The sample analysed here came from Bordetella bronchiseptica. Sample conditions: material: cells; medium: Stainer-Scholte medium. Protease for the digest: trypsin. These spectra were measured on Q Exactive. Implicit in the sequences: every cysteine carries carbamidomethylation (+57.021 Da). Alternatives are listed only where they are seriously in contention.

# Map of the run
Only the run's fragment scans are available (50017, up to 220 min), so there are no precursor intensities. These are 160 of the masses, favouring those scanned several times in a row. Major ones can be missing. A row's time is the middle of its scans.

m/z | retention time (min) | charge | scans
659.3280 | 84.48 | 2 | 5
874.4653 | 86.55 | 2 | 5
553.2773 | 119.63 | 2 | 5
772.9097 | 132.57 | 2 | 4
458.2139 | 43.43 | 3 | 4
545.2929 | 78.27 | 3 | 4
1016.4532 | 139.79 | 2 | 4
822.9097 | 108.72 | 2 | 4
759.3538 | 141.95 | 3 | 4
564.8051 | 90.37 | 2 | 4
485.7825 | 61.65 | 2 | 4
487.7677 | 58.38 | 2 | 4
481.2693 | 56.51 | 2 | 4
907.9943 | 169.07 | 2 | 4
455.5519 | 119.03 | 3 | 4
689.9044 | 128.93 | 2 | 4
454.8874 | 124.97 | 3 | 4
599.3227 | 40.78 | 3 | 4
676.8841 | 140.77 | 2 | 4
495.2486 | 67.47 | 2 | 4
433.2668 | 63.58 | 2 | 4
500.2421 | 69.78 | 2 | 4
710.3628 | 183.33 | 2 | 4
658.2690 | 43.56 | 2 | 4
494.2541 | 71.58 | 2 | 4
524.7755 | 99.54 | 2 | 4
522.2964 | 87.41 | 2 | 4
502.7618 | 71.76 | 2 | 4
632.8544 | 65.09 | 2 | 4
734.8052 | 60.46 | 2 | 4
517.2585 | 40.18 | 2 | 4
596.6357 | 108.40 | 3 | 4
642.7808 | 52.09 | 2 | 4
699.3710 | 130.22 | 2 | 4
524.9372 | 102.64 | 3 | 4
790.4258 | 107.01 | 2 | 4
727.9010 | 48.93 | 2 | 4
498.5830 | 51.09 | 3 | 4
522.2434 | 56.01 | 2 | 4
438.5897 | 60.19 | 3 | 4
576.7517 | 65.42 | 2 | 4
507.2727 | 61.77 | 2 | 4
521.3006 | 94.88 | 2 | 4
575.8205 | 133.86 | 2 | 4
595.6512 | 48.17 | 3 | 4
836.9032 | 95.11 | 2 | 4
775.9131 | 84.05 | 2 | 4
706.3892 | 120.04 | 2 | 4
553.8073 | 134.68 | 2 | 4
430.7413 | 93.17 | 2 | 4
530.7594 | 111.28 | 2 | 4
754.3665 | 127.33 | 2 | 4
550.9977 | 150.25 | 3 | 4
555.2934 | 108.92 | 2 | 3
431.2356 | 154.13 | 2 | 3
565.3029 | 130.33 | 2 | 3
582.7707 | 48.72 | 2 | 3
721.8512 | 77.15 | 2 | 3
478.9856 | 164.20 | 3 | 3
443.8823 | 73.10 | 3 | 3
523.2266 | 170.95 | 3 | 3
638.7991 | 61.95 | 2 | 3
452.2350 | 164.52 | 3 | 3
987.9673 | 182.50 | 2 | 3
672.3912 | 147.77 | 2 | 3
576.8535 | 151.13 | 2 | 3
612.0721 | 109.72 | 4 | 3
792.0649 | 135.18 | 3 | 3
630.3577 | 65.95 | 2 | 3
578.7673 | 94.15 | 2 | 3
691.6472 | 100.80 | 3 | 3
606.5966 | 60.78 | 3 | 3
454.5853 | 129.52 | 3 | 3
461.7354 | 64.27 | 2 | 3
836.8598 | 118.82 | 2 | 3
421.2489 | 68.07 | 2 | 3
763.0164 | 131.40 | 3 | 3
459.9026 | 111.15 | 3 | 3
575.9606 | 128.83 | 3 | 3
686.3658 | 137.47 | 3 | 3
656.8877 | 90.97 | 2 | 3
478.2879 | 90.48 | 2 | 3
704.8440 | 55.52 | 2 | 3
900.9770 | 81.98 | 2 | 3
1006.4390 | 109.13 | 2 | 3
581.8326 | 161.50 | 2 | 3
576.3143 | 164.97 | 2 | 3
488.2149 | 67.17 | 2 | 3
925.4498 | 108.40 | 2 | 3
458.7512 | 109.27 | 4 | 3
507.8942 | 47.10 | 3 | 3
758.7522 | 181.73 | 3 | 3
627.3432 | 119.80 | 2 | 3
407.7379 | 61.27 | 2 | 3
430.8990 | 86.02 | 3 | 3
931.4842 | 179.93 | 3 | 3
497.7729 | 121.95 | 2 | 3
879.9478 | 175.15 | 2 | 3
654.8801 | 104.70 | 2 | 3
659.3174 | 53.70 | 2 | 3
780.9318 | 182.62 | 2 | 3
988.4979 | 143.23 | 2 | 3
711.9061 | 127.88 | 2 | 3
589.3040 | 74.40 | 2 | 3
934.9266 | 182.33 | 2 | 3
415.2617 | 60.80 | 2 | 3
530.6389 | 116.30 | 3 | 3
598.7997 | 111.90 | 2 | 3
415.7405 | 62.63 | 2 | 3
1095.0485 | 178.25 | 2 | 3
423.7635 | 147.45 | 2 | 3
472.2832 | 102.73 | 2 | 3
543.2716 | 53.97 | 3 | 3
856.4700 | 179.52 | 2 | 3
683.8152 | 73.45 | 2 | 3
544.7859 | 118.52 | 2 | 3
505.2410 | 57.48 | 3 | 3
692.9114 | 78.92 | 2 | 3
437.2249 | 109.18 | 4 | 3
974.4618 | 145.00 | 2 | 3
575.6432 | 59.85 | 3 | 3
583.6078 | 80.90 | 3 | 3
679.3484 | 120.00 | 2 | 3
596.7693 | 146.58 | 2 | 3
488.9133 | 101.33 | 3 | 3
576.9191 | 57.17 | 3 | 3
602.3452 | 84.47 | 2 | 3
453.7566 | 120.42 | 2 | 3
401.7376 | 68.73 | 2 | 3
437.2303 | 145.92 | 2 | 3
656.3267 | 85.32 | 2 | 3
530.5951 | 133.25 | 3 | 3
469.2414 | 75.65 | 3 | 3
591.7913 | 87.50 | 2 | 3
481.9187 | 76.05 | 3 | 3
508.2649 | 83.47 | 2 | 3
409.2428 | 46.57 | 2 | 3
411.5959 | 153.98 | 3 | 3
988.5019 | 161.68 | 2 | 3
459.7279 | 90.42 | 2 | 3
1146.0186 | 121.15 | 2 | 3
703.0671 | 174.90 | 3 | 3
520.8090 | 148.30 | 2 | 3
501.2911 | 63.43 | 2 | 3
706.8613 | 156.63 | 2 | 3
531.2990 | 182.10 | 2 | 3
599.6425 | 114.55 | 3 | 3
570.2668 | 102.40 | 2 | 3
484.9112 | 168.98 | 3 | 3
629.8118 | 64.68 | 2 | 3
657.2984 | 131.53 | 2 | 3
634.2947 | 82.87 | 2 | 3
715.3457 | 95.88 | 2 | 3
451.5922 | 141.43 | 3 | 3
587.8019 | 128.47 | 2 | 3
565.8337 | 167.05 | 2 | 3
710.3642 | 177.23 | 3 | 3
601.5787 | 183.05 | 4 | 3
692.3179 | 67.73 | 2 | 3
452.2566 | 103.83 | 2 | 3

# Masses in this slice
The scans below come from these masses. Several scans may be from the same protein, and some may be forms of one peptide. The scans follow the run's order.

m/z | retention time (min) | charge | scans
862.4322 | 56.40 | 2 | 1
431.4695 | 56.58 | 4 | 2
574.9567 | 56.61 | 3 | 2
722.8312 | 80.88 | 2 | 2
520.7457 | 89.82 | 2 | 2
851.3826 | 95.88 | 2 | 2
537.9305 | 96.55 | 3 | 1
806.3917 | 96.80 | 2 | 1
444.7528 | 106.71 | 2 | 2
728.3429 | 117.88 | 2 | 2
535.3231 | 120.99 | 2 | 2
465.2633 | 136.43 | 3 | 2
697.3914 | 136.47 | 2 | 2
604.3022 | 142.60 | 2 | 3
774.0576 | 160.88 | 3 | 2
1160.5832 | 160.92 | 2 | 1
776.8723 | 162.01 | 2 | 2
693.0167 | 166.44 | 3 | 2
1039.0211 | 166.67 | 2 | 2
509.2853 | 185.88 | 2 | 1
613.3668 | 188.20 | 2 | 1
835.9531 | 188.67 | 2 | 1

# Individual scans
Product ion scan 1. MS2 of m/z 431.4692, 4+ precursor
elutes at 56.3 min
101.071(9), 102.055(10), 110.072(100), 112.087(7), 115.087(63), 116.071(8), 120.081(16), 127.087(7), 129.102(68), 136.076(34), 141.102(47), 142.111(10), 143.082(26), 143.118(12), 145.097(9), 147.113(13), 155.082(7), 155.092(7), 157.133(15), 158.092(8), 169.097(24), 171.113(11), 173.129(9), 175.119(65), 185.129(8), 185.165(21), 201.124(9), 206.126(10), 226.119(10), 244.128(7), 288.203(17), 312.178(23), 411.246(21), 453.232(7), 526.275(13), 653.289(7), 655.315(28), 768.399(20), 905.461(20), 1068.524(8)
Labelled peaks:
y1	175.12
y2	312.18
y3	411.25
y3^2	206.13
y4	526.28
y5	655.32
y6	768.40
y7	905.46
y7^2	453.23
y8	1068.52
b2	143.08
y1-17	158.09
a2	115.09
int AP-28	141.10
int AP	169.10
int DK	244.13
imm. E	102.06
imm. H	110.07
imm. R-17	112.09
imm. Y	136.08
Assignment: AAPATDKYHIEDVHR
P(correct): 0.99
Protein: Dihydroxy-acid dehydratase 1 (ilvD1, Q7WQA2)

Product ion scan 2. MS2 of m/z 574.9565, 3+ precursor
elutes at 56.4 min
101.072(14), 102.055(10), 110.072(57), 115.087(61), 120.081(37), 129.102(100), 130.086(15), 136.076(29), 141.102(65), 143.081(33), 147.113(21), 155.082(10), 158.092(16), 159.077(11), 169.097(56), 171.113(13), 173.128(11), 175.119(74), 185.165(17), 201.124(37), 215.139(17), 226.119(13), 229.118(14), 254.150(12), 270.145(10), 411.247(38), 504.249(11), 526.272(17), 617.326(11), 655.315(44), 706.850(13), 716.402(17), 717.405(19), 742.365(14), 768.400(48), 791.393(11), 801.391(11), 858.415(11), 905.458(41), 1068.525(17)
Same neutral mass as scan 1, at another charge and at about the same time. Recurring here: scan 1's b2, y1, y3, y4, y5, y6, y7 and y8.
Labelled peaks:
y1	175.12
y3	411.25
y4	526.27
y5	655.32
y6	768.40
y7	905.46
y8	1068.53
y11^2	706.85
y12^2	742.37
b2	143.08
y1-17	158.09
a2	115.09
int AP-28	141.10
int AP	169.10
int PAT	270.15
imm. E	102.06
imm. H	110.07
imm. Y	136.08
Assignment: AAPATDKYHIEDVHR
P(correct): 0.99
Protein: Dihydroxy-acid dehydratase 1 (ilvD1, Q7WQA2)

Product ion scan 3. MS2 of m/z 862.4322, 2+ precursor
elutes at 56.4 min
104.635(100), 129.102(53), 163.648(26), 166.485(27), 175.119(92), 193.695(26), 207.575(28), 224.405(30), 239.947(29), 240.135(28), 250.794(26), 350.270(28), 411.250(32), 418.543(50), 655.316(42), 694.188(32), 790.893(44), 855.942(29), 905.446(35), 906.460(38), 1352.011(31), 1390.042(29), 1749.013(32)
Labelled peaks:
y1	175.12
y3	411.25
y5	655.32
y7	905.45
y13^2	790.89
b3	240.14
Assignment: AAPATDKYHIEDVHR selected as M+1
P(correct): 0.90
Protein: Dihydroxy-acid dehydratase 1 (ilvD1, Q7WQA2)

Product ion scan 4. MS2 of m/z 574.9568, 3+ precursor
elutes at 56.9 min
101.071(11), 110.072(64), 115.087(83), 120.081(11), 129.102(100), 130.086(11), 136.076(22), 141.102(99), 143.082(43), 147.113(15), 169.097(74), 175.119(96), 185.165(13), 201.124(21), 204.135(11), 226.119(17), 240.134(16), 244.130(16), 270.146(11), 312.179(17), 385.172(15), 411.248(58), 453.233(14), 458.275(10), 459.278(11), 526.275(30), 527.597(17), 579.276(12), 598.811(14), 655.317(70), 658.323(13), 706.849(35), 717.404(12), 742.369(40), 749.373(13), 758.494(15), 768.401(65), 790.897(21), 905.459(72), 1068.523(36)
The same neutral mass as scan 1, at another charge. Shared peaks include that scan's y2, y3, y4, y5, y6, y7, y7^2 and y8.
Labelled peaks:
y1	175.12
y2	312.18
y3	411.25
y4	526.28
y5	655.32
y6	768.40
y7	905.46
y7^2	453.23
y8	1068.52
y9^2	598.81
y11^2	706.85
y12^2	742.37
y13^2	790.90
y13^3	527.60
b2	143.08
b3	240.13
a2	115.09
int AP-28	141.10
int AP	169.10
int DK	244.13
int PAT	270.15
int PATD	385.17
imm. H	110.07
imm. Y	136.08
Assignment: AAPATDKYHIEDVHR
P(correct): 0.99
Protein: Dihydroxy-acid dehydratase 1 (ilvD1, Q7WQA2)

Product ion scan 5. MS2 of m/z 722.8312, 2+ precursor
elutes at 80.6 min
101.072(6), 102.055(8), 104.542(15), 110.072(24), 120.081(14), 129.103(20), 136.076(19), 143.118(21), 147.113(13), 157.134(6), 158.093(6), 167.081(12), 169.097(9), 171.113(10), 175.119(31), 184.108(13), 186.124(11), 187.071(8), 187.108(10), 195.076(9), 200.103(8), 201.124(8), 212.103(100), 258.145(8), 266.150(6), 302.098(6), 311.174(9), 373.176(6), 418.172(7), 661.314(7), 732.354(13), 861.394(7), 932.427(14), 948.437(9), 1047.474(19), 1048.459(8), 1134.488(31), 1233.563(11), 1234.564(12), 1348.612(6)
Labelled peaks:
y1	175.12
y5	661.31
y6	732.35
y7	861.39
y8	932.43
y9	1047.47
y10	1134.49
y11	1233.56
b2	212.10
b3	311.17
y1-17	158.09
b2-17	195.08
a2	184.11
int VS-18	169.10
int DA	187.07
int VS	187.11
imm. E	102.06
y11 M+1	1234.56
Assignment: PNVSDAEAEEVER
P(correct): 0.99
Protein: Dihydroxy-acid dehydratase 1 (ilvD1, Q7WQA2)

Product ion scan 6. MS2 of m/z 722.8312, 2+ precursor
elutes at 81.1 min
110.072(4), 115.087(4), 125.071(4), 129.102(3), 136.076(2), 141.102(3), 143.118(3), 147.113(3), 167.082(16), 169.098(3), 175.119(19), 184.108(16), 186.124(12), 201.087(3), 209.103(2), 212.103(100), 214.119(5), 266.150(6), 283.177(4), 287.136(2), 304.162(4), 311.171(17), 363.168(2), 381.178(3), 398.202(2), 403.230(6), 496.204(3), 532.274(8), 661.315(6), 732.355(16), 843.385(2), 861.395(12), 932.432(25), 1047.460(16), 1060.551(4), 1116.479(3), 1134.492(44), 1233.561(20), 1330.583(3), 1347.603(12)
The same precursor as scan 5. The peaks in common include that scan's y1, y5, y6, y7, y8, y9, y10 and y11.
Labelled peaks:
y1	175.12
y2	304.16
y3	403.23
y4	532.27
y5	661.32
y6	732.36
y7	861.40
y8	932.43
y9	1047.46
y10	1134.49
y11	1233.56
y12	1347.60
b2	212.10
b3	311.17
b4	398.20
y2-17	287.14
y7-18	843.39
y10-18	1116.48
y12-17	1330.58
b4-17	381.18
b5-17	496.20
a2	184.11
a3	283.18
int NV-28	186.12
int AE	201.09
int NV	214.12
Assignment: PNVSDAEAEEVER
P(correct): 0.99
Protein: Dihydroxy-acid dehydratase 1 (ilvD1, Q7WQA2)

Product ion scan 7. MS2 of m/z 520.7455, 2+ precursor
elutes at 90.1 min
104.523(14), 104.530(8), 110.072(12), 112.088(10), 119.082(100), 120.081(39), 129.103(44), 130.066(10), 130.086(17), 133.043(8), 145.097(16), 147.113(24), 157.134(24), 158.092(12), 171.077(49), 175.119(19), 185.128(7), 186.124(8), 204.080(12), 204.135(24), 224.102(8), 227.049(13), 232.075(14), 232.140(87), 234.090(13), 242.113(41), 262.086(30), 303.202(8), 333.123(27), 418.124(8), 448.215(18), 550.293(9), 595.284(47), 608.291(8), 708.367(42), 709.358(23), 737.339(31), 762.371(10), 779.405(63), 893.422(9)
Labelled peaks:
y1	175.12
y2	232.14
y4	448.22
y5	595.28
y6	708.37
y7	779.41
b2	262.09
b3	333.12
y1-17	158.09
y7-17	762.37
a2	234.09
int AL-28	157.13
int AL	185.13
int CA-28	204.08
int CA	232.08
imm. R-17	112.09
imm. F	120.08
imm. C(cam)	133.04
Assignment: TCALFTDGR
P(correct): 0.99
Protein: Dihydroxy-acid dehydratase 1 (ilvD1, Q7WQA2)

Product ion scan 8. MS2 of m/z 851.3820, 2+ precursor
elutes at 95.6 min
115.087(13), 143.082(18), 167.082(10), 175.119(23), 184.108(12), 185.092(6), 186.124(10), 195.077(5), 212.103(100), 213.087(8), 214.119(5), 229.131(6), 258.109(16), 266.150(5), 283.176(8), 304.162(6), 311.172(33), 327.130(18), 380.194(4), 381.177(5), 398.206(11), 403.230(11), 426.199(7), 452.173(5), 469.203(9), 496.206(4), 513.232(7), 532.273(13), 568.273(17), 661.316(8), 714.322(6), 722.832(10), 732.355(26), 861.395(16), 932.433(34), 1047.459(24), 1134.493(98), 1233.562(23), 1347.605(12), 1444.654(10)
Compared with scan 5, the neutral mass is about 257.10 Da heavier. Shared peaks include scan 5's y1, y5, y6, y7, y8, y9, y10 and y11. Moved by the same mass: that scan's b2 to 469.20 (b5 here), b3 to 568.27 (b6 here).
Labelled peaks:
y1	175.12
y2	304.16
y3	403.23
y4	532.27
y5	661.32
y6	732.36
y7	861.40
y8	932.43
y9	1047.46
y10	1134.49
y11	1233.56
y12	1347.61
y13	1444.65
y13^2	722.83
b2	143.08
b3	258.11
b5	469.20
b6	568.27
y13-17^2	714.32
b5-17	452.17
a2	115.09
int PN-28	184.11
int DP-28	185.09
int NV-28	186.12
int PN	212.10
int DP	213.09
int NV	214.12
int PNV	311.17
int DPN	327.13
int PNVS	398.21
int DPNV	426.20
int PNVSD	513.23
Assignment: AADPNVSDAEAEEVER
P(correct): 0.99
Protein: Dihydroxy-acid dehydratase 1 (ilvD1, Q7WQA2)

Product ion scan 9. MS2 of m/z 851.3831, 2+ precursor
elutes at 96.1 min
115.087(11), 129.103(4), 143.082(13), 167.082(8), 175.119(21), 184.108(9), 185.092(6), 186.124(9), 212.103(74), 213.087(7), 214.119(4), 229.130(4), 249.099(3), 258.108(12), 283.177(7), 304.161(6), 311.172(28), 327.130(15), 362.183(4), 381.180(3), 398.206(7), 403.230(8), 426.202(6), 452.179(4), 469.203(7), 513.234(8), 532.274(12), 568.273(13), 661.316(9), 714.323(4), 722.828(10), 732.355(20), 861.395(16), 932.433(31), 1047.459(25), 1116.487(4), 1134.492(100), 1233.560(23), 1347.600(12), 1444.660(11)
The same precursor as scan 8. Recurring here: that scan's y7, y8, y9, y10, y11, y12, y13 and y13^2.
Labelled peaks:
y1	175.12
y2	304.16
y3	403.23
y4	532.27
y5	661.32
y6	732.36
y7	861.40
y8	932.43
y9	1047.46
y10	1134.49
y11	1233.56
y12	1347.60
y13	1444.66
y13^2	722.83
b2	143.08
b3	258.11
b5	469.20
b6	568.27
y10-18	1116.49
y13-17^2	714.32
b5-17	452.18
a2	115.09
int PN-28	184.11
int DP-28	185.09
int NV-28	186.12
int PN	212.10
int DP	213.09
int NV	214.12
int PNV	311.17
int DPN	327.13
int PNVS	398.21
int DPNV	426.20
int PNVSD	513.23
Assignment: AADPNVSDAEAEEVER
P(correct): 0.99
Protein: Dihydroxy-acid dehydratase 1 (ilvD1, Q7WQA2)

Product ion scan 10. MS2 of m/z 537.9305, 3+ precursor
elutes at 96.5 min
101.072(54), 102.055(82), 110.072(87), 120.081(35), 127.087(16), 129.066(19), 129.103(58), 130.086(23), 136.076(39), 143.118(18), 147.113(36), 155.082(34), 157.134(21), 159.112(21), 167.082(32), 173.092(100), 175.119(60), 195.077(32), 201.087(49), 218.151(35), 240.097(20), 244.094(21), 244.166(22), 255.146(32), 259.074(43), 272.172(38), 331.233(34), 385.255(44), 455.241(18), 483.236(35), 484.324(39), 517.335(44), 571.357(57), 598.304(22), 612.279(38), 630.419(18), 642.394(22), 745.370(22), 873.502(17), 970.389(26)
Labelled peaks:
y1	175.12
y2	272.17
y3	385.26
y4	484.32
y5	571.36
y6	642.39
b3	483.24
b4	612.28
b7	970.39
y2-17	255.15
a3	455.24
imm. Q	101.07
imm. E	102.06
imm. Y	136.08
Assignment: RYYEQDDASVLPR
P(correct): 0.99
Protein: Dihydroxy-acid dehydratase 1 (ilvD1, Q7WQA2)

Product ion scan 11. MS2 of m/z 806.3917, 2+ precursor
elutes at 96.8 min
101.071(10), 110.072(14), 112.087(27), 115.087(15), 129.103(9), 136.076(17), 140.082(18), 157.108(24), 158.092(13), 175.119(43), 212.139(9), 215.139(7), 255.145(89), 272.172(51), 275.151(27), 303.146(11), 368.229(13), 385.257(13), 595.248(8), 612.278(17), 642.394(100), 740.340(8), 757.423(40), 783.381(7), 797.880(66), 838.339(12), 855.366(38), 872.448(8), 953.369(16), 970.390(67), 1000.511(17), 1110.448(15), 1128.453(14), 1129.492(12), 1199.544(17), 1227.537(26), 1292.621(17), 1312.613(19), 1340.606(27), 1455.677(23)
Same neutral mass as scan 10, at another charge and at about the same time. Recurring here: scan 10's b4, b7, y1, y2, y3 and y6.
Labelled peaks:
y1	175.12
y2	272.17
y3	385.26
y6	642.39
y7	757.42
y8	872.45
y9	1000.51
y11	1292.62
y12	1455.68
b4	612.28
b5	740.34
b6	855.37
b7	970.39
b9	1128.45
b10	1227.54
b11	1340.61
y1-18	157.11
y1-17	158.09
y2-17	255.15
y3-17	368.23
b2-17	303.15
b4-17	595.25
b6-17	838.34
b7-17	953.37
b9-18	1110.45
a11	1312.61
precursor-17^2	797.88
imm. Q	101.07
imm. R-17	112.09
imm. Y	136.08
Assignment: RYYEQDDASVLPR
P(correct): 0.99
Protein: Dihydroxy-acid dehydratase 1 (ilvD1, Q7WQA2)

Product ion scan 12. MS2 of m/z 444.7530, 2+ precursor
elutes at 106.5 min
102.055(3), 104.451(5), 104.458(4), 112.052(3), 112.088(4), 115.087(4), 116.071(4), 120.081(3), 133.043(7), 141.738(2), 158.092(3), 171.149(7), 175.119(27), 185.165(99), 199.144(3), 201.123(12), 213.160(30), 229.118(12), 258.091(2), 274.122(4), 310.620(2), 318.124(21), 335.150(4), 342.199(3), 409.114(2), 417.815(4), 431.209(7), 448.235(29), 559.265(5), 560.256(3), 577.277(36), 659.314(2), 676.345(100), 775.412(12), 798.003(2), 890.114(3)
Labelled peaks:
y1	175.12
y2	335.15
y3	448.24
y4	577.28
y5	676.35
y6	775.41
b2	213.16
y1-17	158.09
y2-17	318.12
y3-17	431.21
y4-18	559.27
y4-17	560.26
y5-17	659.31
a2	185.17
int VV-28	171.15
int VV	199.14
int VE-28	201.12
int VE	229.12
int LC	274.12
imm. E	102.06
imm. R-17	112.09
imm. C(cam)	133.04
Assignment: LVVELCR
P(correct): 0.99
Protein: Dihydroxy-acid dehydratase 1 (ilvD1, Q7WQA2)

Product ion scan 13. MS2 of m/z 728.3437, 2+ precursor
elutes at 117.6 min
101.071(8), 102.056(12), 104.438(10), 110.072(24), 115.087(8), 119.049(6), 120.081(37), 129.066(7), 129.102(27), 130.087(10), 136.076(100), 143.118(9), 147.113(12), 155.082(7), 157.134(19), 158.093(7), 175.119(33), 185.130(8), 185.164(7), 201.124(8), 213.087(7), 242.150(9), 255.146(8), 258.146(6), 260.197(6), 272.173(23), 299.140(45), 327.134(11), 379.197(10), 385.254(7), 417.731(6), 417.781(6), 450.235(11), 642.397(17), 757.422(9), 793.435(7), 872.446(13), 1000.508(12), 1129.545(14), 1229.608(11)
Compared with scan 11, this peptide measures about 156.10 Da lighter. Recurring here: that scan's y1, y2, y3, y6, y7, y8 and y9.
Labelled peaks:
y1	175.12
y2	272.17
y3	385.25
y6	642.40
y7	757.42
y8	872.45
y9	1000.51
y10	1129.55
b2	327.13
y1-17	158.09
y2-17	255.15
a2	299.14
int ASV	258.15
imm. Q	101.07
imm. E	102.06
imm. Y	136.08
Assignment: YYEQDDASVLPR
P(correct): 0.99
Protein: Dihydroxy-acid dehydratase 1 (ilvD1, Q7WQA2)

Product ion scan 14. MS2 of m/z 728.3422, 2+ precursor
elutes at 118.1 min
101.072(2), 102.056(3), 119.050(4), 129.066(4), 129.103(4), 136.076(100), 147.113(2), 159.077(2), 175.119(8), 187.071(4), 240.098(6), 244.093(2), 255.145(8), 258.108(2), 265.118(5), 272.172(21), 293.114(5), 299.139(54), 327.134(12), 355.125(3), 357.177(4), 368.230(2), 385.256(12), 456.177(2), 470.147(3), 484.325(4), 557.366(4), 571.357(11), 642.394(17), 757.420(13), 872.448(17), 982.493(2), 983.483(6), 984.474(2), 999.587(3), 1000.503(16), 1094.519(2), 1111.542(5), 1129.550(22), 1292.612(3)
Same precursor as scan 13. Recurring here: that scan's y1, y2, y3, y6, y7, y8, y9 and y10.
Labelled peaks:
y1	175.12
y2	272.17
y3	385.26
y4	484.33
y5	571.36
y6	642.39
y7	757.42
y8	872.45
y9	1000.50
y10	1129.55
y11	1292.61
b2	327.13
b3	456.18
y2-17	255.15
y3-17	368.23
y9-18	982.49
y9-17	983.48
y10-18	1111.54
a2	299.14
int AS	159.08
int DA	187.07
int EQ-18	240.10
int QD	244.09
int EQ	258.11
int YE-28	265.12
int YE	293.11
imm. Q	101.07
imm. E	102.06
imm. Y	136.08
Assignment: YYEQDDASVLPR
P(correct): 0.99
Protein: Dihydroxy-acid dehydratase 1 (ilvD1, Q7WQA2)

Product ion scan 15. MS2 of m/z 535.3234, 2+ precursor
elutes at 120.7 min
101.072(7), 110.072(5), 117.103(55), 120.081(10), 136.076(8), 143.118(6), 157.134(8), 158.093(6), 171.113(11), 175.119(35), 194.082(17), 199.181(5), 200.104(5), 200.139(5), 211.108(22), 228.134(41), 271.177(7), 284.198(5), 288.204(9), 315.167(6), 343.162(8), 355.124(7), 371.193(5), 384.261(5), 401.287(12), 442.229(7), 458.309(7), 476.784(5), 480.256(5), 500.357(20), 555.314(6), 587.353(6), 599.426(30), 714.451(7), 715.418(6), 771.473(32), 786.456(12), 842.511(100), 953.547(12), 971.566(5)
Labelled peaks:
y1	175.12
y2	288.20
y3	401.29
y4	500.36
y5	599.43
y6	714.45
y7	771.47
y8	842.51
b2	228.13
y1-17	158.09
y3-17	384.26
y9-17	953.55
y9-18^2	476.78
b2-17	211.11
a2	200.14
a3	271.18
int QA	200.10
int AGDV	343.16
int GDVV	371.19
imm. Q	101.07
Assignment: VQAGDVVIIR
P(correct): 0.99
Protein: Dihydroxy-acid dehydratase 1 (ilvD1, Q7WQA2)

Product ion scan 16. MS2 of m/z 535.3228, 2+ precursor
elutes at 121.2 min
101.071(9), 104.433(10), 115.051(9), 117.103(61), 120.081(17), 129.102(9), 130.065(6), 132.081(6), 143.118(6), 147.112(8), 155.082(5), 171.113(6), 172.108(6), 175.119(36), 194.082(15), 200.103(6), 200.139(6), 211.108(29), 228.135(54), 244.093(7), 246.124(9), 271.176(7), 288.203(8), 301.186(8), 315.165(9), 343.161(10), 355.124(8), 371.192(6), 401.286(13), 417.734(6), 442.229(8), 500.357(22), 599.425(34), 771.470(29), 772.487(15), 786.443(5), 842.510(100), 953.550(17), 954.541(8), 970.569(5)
The same precursor as scan 15. Recurring here: that scan's b2, y1, y2, y3, y4, y5, y7 and y8.
Labelled peaks:
y1	175.12
y2	288.20
y3	401.29
y4	500.36
y5	599.43
y7	771.47
y8	842.51
y9	970.57
b2	228.14
y9-17	953.55
b2-17	211.11
a2	200.14
a3	271.18
int QA-28	172.11
int QA	200.10
int AGD	244.09
int AGDV	343.16
int GDVV	371.19
imm. Q	101.07
Assignment: VQAGDVVIIR
P(correct): 0.99
Protein: Dihydroxy-acid dehydratase 1 (ilvD1, Q7WQA2)

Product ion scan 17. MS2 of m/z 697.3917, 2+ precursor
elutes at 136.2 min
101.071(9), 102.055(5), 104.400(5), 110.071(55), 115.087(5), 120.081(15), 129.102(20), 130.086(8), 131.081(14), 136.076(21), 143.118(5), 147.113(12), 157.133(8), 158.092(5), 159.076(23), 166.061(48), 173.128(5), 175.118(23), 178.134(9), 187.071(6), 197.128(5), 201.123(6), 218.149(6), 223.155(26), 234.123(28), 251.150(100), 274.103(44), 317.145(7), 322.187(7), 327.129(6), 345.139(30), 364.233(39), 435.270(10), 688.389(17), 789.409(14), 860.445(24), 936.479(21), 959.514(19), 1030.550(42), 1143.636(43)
Labelled peaks:
y1	175.12
y8	860.45
y9	959.51
y10	1030.55
y11	1143.64
b2	251.15
b3	364.23
b4	435.27
y1-17	158.09
a2	223.16
int TV-28	173.13
int TV	201.12
int HLA	322.19
imm. E	102.06
imm. H	110.07
Assignment: IHLAVGDTVLAER
P(correct): 0.99
Protein: Dihydroxy-acid dehydratase 1 (ilvD1, Q7WQA2)
Probable second peptide in the scan: SADAIFTGGENLAK [z=2] - y1 147.11, b2 159.08, y2 218.15, b3 274.10, b4 345.14, y8 789.41, y9 936.48

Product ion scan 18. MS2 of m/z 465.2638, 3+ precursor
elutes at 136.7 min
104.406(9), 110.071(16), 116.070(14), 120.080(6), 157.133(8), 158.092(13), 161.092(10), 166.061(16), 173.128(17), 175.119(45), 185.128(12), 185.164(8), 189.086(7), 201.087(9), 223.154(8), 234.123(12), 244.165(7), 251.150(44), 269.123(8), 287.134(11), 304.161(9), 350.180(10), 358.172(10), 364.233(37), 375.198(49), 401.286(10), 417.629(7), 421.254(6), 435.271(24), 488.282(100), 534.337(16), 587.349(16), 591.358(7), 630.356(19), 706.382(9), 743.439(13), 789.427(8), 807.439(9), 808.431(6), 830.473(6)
The same neutral mass as scan 17, in a different charge state and at about the same time. Shared peaks include scan 17's b2, b3, b4 and y1.
Labelled peaks:
y1	175.12
y2	304.16
y3	375.20
y4	488.28
y5	587.35
b2	251.15
b3	364.23
b4	435.27
b5	534.34
b6	591.36
b7	706.38
b8	807.44
y1-17	158.09
y2-17	287.13
y3-17	358.17
b8-18	789.43
a2	223.15
int LA-28	157.13
int LA	185.13
int AE	201.09
int HLAV	421.25
imm. H	110.07
Assignment: IHLAVGDTVLAER
P(correct): 0.99
Protein: Dihydroxy-acid dehydratase 1 (ilvD1, Q7WQA2)
Probable second peptide in the scan: TSINDLLR [z=2] - b2 189.09, y3 401.29, y5 630.36, y6 743.44, y7 830.47

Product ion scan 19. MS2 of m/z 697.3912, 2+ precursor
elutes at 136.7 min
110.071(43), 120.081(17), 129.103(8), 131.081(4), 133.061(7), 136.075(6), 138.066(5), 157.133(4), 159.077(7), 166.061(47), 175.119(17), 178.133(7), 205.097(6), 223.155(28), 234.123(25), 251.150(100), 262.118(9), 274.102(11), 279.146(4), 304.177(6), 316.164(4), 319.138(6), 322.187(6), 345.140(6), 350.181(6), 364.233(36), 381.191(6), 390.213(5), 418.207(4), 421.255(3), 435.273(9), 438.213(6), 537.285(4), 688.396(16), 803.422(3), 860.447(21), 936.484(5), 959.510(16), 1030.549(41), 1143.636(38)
The same precursor as scan 17. Recurring here: scan 17's b2, b3, b4, y1, y8, y9, y10 and y11.
Labelled peaks:
y1	175.12
y6	688.40
y7	803.42
y8	860.45
y9	959.51
y10	1030.55
y11	1143.64
b2	251.15
b3	364.23
b4	435.27
a2	223.16
int GDT	274.10
int HLA	322.19
int HLAV	421.26
imm. H	110.07
Assignment: IHLAVGDTVLAER
P(correct): 0.99
Protein: Dihydroxy-acid dehydratase 1 (ilvD1, Q7WQA2)

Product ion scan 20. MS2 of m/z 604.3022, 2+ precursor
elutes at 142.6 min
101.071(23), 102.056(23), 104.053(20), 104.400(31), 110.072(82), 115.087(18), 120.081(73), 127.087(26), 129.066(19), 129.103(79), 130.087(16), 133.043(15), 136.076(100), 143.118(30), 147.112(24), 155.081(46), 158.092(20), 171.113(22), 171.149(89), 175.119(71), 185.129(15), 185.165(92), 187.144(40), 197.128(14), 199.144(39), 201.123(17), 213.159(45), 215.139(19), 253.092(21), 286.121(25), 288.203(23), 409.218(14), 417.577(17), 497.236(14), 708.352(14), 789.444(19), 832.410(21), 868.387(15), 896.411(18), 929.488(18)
Labelled peaks:
y1	175.12
y6	708.35
y8	896.41
y9^2	497.24
b2	215.14
y1-17	158.09
y8-64	832.41
b2-18	197.13
a2	187.14
imm. M	104.05
Assignment: ITPGMLM[+15.9949]AAMR
P(correct): 0.75
Other candidates: ITPGMLMAAM[+15.9949]R (0.15)
Positional isomers that this scan does not fully resolve.
Protein: Dihydroxy-acid dehydratase 1 (ilvD1, Q7WQA2)

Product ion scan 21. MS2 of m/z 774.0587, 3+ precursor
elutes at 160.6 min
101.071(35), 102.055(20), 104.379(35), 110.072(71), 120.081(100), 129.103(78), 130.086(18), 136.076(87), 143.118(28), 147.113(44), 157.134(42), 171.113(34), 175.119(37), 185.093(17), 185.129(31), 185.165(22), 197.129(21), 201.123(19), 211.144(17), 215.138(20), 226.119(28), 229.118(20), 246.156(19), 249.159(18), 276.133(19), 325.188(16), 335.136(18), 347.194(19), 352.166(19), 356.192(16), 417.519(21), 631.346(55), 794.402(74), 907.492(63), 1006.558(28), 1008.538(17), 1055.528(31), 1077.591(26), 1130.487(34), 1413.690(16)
Labelled peaks:
y1	147.11
y3	347.19
y6	631.35
y7	794.40
y8	907.49
y9	1006.56
y10	1077.59
b11	1130.49
b14	1413.69
y1-18	129.10
y1-17	130.09
b2-18	226.12
int GL-28	143.12
int LA-28	157.13
int GL	171.11
int LA	185.13
int YGN	335.14
int GNLA	356.19
imm. Q	101.07
imm. E	102.06
imm. H	110.07
imm. Y	136.08
Assignment: DKAHAYSQDGGLAVLYGNLAEK
P(correct): 0.90
Protein: Dihydroxy-acid dehydratase 1 (ilvD1, Q7WQA2)

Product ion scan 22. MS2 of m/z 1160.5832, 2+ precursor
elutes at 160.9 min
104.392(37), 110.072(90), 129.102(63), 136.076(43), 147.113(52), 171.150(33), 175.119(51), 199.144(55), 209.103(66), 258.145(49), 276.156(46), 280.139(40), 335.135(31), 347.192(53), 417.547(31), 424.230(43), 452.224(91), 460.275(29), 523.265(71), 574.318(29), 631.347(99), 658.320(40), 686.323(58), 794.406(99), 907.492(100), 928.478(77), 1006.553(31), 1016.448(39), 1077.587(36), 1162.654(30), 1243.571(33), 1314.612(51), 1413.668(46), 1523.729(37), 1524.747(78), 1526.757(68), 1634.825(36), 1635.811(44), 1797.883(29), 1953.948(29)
The same neutral mass as scan 21, in a different charge state and at about the same time. The peaks in common include that scan's b14, y1, y3, y6, y7, y8, y9 and y10.
Labelled peaks:
y1	147.11
y2	276.16
y3	347.19
y4	460.28
y5	574.32
y6	631.35
y7	794.41
y8	907.49
y9	1006.55
y10	1077.59
y16	1634.83
y17	1797.88
b4	452.22
b5	523.27
b6	686.32
b9	1016.45
b12	1243.57
b13	1314.61
b14	1413.67
b15	1526.76
y1-18	129.10
y2-18	258.15
a4	424.23
int AH	209.10
int AHA	280.14
int YGN	335.14
imm. H	110.07
imm. Y	136.08
Assignment: DKAHAYSQDGGLAVLYGNLAEK
P(correct): 0.99
Protein: Dihydroxy-acid dehydratase 1 (ilvD1, Q7WQA2)

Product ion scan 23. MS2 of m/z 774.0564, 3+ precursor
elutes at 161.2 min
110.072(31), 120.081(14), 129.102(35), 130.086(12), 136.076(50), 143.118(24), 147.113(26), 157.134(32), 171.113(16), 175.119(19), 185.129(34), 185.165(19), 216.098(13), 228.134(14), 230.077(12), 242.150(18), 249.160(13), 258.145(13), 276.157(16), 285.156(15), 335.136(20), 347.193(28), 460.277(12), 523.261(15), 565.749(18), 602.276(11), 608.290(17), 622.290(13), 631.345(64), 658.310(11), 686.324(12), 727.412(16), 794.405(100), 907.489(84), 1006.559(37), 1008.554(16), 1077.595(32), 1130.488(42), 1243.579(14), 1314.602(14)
Same neutral mass as scan 22, in a different charge state and at about the same time. Shared peaks include that scan's y2, y3, y4, y6, y7, y8, y9 and y10.
Labelled peaks:
y1	147.11
y2	276.16
y3	347.19
y4	460.28
y6	631.35
y7	794.41
y8	907.49
y9	1006.56
y10	1077.60
b5	523.26
b6	686.32
b11	1130.49
b11^2	565.75
b12	1243.58
b12^2	622.29
b13	1314.60
y1-18	129.10
y1-17	130.09
y2-18	258.15
int GL-28	143.12
int LA-28	157.13
int GL	171.11
int LA	185.13
int SQ	216.10
int NL	228.13
int DGG	230.08
int GLA	242.15
int GNL	285.16
int YGN	335.14
imm. H	110.07
imm. Y	136.08
Assignment: DKAHAYSQDGGLAVLYGNLAEK
P(correct): 0.99
Protein: Dihydroxy-acid dehydratase 1 (ilvD1, Q7WQA2)

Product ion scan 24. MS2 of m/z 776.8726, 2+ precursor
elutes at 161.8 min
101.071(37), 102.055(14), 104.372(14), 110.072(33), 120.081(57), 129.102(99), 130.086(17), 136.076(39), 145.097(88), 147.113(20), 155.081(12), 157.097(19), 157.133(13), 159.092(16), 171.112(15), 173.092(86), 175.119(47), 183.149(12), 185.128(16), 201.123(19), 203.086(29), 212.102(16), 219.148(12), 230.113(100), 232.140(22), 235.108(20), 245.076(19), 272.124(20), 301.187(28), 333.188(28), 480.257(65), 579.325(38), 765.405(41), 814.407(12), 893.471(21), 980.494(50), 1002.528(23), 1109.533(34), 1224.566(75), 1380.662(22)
Labelled peaks:
y1	175.12
y2	232.14
y3	333.19
y4	480.26
y5	579.33
y6	765.41
y7	893.47
y8	980.49
y9	1109.53
y10	1224.57
y12	1380.66
b2	173.09
b3	230.11
b2-18	155.08
b3-18	212.10
a2	145.10
int GV-28	129.10
int GV	157.10
int DE	245.08
int GVD	272.12
imm. Q	101.07
imm. E	102.06
imm. F	120.08
imm. W	159.09
Assignment: TAGVDESQWVFTGR
P(correct): 0.99
Protein: Dihydroxy-acid dehydratase 1 (ilvD1, Q7WQA2)

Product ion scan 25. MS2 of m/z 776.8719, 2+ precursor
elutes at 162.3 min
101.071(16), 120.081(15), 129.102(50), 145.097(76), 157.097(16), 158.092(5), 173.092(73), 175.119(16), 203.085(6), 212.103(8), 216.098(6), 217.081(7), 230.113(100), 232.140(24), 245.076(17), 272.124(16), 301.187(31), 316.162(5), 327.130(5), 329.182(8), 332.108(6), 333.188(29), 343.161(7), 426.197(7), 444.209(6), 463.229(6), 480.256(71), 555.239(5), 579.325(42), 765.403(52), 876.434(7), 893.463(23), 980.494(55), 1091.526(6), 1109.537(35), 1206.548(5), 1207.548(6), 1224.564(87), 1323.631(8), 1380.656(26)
The same precursor as scan 24. Shared peaks include that scan's y4, y5, y6, y7, y8, y9, y10 and y12.
Labelled peaks:
y1	175.12
y2	232.14
y3	333.19
y4	480.26
y5	579.33
y6	765.40
y7	893.46
y8	980.49
y9	1109.54
y10	1224.56
y11	1323.63
y12	1380.66
b2	173.09
b3	230.11
b4	329.18
b5	444.21
y1-17	158.09
y3-17	316.16
y4-17	463.23
y7-17	876.43
y9-18	1091.53
y10-18	1206.55
b3-18	212.10
b5-18	426.20
b6-18	555.24
a2	145.10
a4	301.19
int GV-28	129.10
int GV	157.10
int SQ	216.10
int ES	217.08
int DE	245.08
int GVD	272.12
int DES	332.11
int AGVD	343.16
imm. Q	101.07
imm. F	120.08
y10-18 M+1	1207.55
Assignment: TAGVDESQWVFTGR
P(correct): 0.99
Protein: Dihydroxy-acid dehydratase 1 (ilvD1, Q7WQA2)

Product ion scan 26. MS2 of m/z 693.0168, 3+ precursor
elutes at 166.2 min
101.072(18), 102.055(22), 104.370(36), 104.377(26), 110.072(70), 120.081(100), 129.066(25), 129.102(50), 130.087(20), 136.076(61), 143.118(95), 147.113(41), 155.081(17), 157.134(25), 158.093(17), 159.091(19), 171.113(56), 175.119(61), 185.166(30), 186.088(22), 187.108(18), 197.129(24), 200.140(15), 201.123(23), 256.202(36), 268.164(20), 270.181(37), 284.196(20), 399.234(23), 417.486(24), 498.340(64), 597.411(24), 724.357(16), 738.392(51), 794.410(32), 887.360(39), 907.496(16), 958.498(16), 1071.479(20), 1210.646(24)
Against scan 23, this peptide measures about 243.12 Da lighter. The peaks in common include scan 23's y1, y7 and y8. Moved by the same mass: that scan's b11 to 887.36 (b9 here), b13 to 1071.48 (b11 here).
Labelled peaks:
y1	147.11
y7	794.41
y8	907.50
b9	887.36
b11	1071.48
y1-18	129.10
y1-17	130.09
int LAV	284.20
imm. Q	101.07
imm. E	102.06
imm. H	110.07
imm. Y	136.08
Assignment: AHAYSQDGGLAVLYGNLAEK
P(correct): 0.90
Protein: Dihydroxy-acid dehydratase 1 (ilvD1, Q7WQA2)

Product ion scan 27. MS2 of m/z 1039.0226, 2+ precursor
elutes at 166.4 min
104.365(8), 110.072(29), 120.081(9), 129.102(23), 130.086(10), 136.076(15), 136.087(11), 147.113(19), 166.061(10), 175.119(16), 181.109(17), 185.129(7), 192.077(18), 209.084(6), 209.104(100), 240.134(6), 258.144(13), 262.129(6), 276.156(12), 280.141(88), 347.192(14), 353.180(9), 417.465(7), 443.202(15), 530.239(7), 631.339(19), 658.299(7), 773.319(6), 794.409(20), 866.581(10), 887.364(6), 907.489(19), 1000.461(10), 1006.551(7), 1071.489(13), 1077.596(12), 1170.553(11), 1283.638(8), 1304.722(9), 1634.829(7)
Same neutral mass as scan 26, in a different charge state and at about the same time. The peaks in common include that scan's b9, b11, y1, y7 and y8.
Labelled peaks:
y1	147.11
y2	276.16
y3	347.19
y6	631.34
y7	794.41
y8	907.49
y9	1006.55
y10	1077.60
y13	1304.72
y16	1634.83
b2	209.10
b3	280.14
b4	443.20
b5	530.24
b6	658.30
b7	773.32
b9	887.36
b10	1000.46
b11	1071.49
b12	1170.55
b13	1283.64
y1-18	129.10
y1-17	130.09
y2-18	258.14
b3-18	262.13
a2	181.11
int LA	185.13
imm. H	110.07
imm. Y	136.08
Assignment: AHAYSQDGGLAVLYGNLAEK
P(correct): 0.99
Protein: Dihydroxy-acid dehydratase 1 (ilvD1, Q7WQA2)

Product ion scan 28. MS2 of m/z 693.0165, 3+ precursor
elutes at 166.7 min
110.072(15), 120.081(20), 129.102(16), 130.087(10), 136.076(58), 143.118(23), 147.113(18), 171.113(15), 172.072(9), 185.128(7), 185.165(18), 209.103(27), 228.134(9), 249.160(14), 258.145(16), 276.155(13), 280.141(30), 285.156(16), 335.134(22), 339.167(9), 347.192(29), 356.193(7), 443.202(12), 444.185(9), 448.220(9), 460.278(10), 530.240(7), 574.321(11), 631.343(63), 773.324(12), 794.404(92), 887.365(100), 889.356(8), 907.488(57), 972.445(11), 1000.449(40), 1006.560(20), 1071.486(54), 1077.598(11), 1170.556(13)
The same precursor as scan 26. The peaks in common include scan 26's b9, b11, y1, y7 and y8.
Labelled peaks:
y1	147.11
y2	276.16
y3	347.19
y4	460.28
y5	574.32
y6	631.34
y7	794.40
y8	907.49
y9	1006.56
y10	1077.60
b2	209.10
b3	280.14
b4	443.20
b5	530.24
b7	773.32
b9	887.37
b9^2	444.19
b10	1000.45
b11	1071.49
b12	1170.56
y1-18	129.10
y1-17	130.09
y2-18	258.15
int GL-28	143.12
int GL	171.11
int GN	172.07
int LA	185.13
int NL	228.13
int GNL	285.16
int YGN	335.13
int GNLA	356.19
int LYGN	448.22
imm. H	110.07
imm. Y	136.08
Assignment: AHAYSQDGGLAVLYGNLAEK
P(correct): 0.99
Protein: Dihydroxy-acid dehydratase 1 (ilvD1, Q7WQA2)

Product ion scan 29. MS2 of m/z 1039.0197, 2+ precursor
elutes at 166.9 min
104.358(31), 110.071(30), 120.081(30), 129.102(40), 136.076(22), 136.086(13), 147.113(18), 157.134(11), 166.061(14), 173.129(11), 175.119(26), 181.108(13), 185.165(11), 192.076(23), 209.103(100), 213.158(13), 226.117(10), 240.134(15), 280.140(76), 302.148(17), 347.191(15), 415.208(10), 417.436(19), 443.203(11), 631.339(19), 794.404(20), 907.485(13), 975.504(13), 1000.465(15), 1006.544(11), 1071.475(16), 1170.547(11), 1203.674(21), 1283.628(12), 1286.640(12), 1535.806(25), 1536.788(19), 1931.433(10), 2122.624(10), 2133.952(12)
Same neutral mass as scan 28, in a different charge state and at about the same time. Shared peaks include that scan's b11, b12, y1, y3, y6, y7, y8 and y9.
Labelled peaks:
y1	147.11
y3	347.19
y6	631.34
y7	794.40
y8	907.49
y9	1006.54
b2	209.10
b3	280.14
b4	443.20
b11	1071.48
b12	1170.55
b13	1283.63
y1-18	129.10
a2	181.11
a4	415.21
int VL-28	185.17
int VL	213.16
imm. H	110.07
imm. Y	136.08
Assignment: AHAYSQDGGLAVLYGNLAEK
P(correct): 0.99
Protein: Dihydroxy-acid dehydratase 1 (ilvD1, Q7WQA2)

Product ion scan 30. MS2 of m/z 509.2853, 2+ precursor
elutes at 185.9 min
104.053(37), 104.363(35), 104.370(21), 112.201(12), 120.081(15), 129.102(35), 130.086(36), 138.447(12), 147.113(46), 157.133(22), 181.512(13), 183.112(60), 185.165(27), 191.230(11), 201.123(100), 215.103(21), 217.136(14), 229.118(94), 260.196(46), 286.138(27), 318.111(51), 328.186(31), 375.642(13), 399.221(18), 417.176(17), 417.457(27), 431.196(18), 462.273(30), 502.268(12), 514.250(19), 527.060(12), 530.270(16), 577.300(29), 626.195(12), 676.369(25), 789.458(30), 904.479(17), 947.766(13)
Labelled peaks:
y1	147.11
y2	260.20
y4	462.27
y5	577.30
y6	676.37
y7	789.46
y8	904.48
b2	229.12
y1-18	129.10
y1-17	130.09
a2	201.12
int VD	215.10
int VDA	286.14
int DAM	318.11
int DLV	328.19
int LVDA	399.22
int DAMI	431.20
imm. M	104.05
Assignment: LDLVDAMIK
P(correct): 0.99
Protein: Dihydroxy-acid dehydratase 1 (ilvD1, Q7WQA2)

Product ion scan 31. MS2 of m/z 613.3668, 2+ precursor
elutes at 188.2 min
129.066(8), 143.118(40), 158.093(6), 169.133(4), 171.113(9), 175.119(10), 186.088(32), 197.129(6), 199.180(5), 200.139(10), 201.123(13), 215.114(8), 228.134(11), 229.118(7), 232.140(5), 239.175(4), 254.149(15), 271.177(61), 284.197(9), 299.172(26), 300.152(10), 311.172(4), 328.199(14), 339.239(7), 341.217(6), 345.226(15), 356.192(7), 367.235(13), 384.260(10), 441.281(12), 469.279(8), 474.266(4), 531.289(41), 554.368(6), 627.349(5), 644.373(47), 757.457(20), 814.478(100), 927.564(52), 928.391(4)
Labelled peaks:
y1	175.12
y2	232.14
y3	345.23
y4	474.27
y5	531.29
y6	644.37
y7	757.46
y8	814.48
y9	927.56
b2	129.07
b3	186.09
b4	299.17
b6	469.28
y2-17	215.11
y3-17	328.20
y6-17	627.35
a3	158.09
a4	271.18
a6	441.28
int GI-28	143.12
int GI	171.11
int GGI	228.13
int GIL	284.20
int GGIL	341.22
Assignment: AGGILGILGELGR
P(correct): 0.99
Protein: Dihydroxy-acid dehydratase 1 (ilvD1, Q7WQA2)

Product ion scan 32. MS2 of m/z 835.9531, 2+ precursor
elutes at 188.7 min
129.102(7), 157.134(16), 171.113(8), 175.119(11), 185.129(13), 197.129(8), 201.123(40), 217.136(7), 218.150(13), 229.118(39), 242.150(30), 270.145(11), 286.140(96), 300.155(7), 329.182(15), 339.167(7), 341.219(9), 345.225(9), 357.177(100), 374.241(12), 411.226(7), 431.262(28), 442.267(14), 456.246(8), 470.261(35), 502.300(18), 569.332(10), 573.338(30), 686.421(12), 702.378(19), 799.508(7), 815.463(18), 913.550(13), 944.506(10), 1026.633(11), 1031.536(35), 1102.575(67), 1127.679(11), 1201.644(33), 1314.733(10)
Labelled peaks:
y2	218.15
y4	374.24
y5	431.26
y6	502.30
y7	573.34
y8	702.38
y9	815.46
y10	944.51
y11	1031.54
y12	1102.58
y13	1201.64
y14	1314.73
b2	229.12
b3	286.14
b4	357.18
b5	470.26
b6	569.33
y1-18	129.10
b4-18	339.17
a2	201.12
a4	329.18
a5	442.27
int AL-28	157.13
int LG	171.11
int AL	185.13
int LGA	242.15
int GALV	341.22
Assignment: DLGALVASEIEAAGGVAK
P(correct): 0.99
Protein: Dihydroxy-acid dehydratase 1 (ilvD1, Q7WQA2)

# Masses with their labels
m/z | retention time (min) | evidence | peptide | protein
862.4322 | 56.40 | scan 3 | AAPATDKYHIEDVHR selected as M+1 | ilvD1
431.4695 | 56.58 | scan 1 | AAPATDKYHIEDVHR | ilvD1
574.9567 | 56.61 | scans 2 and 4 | AAPATDKYHIEDVHR | ilvD1
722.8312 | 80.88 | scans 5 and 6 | PNVSDAEAEEVER | ilvD1
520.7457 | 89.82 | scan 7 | TCALFTDGR | ilvD1
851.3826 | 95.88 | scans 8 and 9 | AADPNVSDAEAEEVER | ilvD1
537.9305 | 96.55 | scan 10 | RYYEQDDASVLPR | ilvD1
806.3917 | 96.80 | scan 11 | RYYEQDDASVLPR | ilvD1
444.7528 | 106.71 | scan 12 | LVVELCR | ilvD1
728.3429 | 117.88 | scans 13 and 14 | YYEQDDASVLPR | ilvD1
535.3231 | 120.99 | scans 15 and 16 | VQAGDVVIIR | ilvD1
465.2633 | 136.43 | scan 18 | IHLAVGDTVLAER | ilvD1
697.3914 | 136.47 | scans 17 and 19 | IHLAVGDTVLAER | ilvD1
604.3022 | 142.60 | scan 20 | ITPGMLM[+15.9949]AAMR (site uncertain) | ilvD1
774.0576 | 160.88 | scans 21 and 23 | DKAHAYSQDGGLAVLYGNLAEK | ilvD1
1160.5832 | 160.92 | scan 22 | DKAHAYSQDGGLAVLYGNLAEK | ilvD1
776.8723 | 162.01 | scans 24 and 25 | TAGVDESQWVFTGR | ilvD1
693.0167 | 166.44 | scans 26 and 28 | AHAYSQDGGLAVLYGNLAEK | ilvD1
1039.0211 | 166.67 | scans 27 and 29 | AHAYSQDGGLAVLYGNLAEK | ilvD1
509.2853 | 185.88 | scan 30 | LDLVDAMIK | ilvD1
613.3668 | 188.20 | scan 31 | AGGILGILGELGR | ilvD1
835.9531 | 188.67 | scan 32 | DLGALVASEIEAAGGVAK | ilvD1

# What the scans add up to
- Scans 1, 2, 3, 4, 5, 6, 7, 8, 9, 10, 11, 12, 13, 14, 15, 16, 17, 18, 19, 20, 21, 22, 23, 24, 25, 26, 27, 28, 29, 30, 31 and 32: 16 peptides of Dihydroxy-acid dehydratase 1 (ilvD1, Q7WQA2). These scans cover residues 55-72, 125-135, 165-189, 241-260, 317-344, 414-435, 441-454, 473-482, 510-518 and 559-571 of its 619 residues.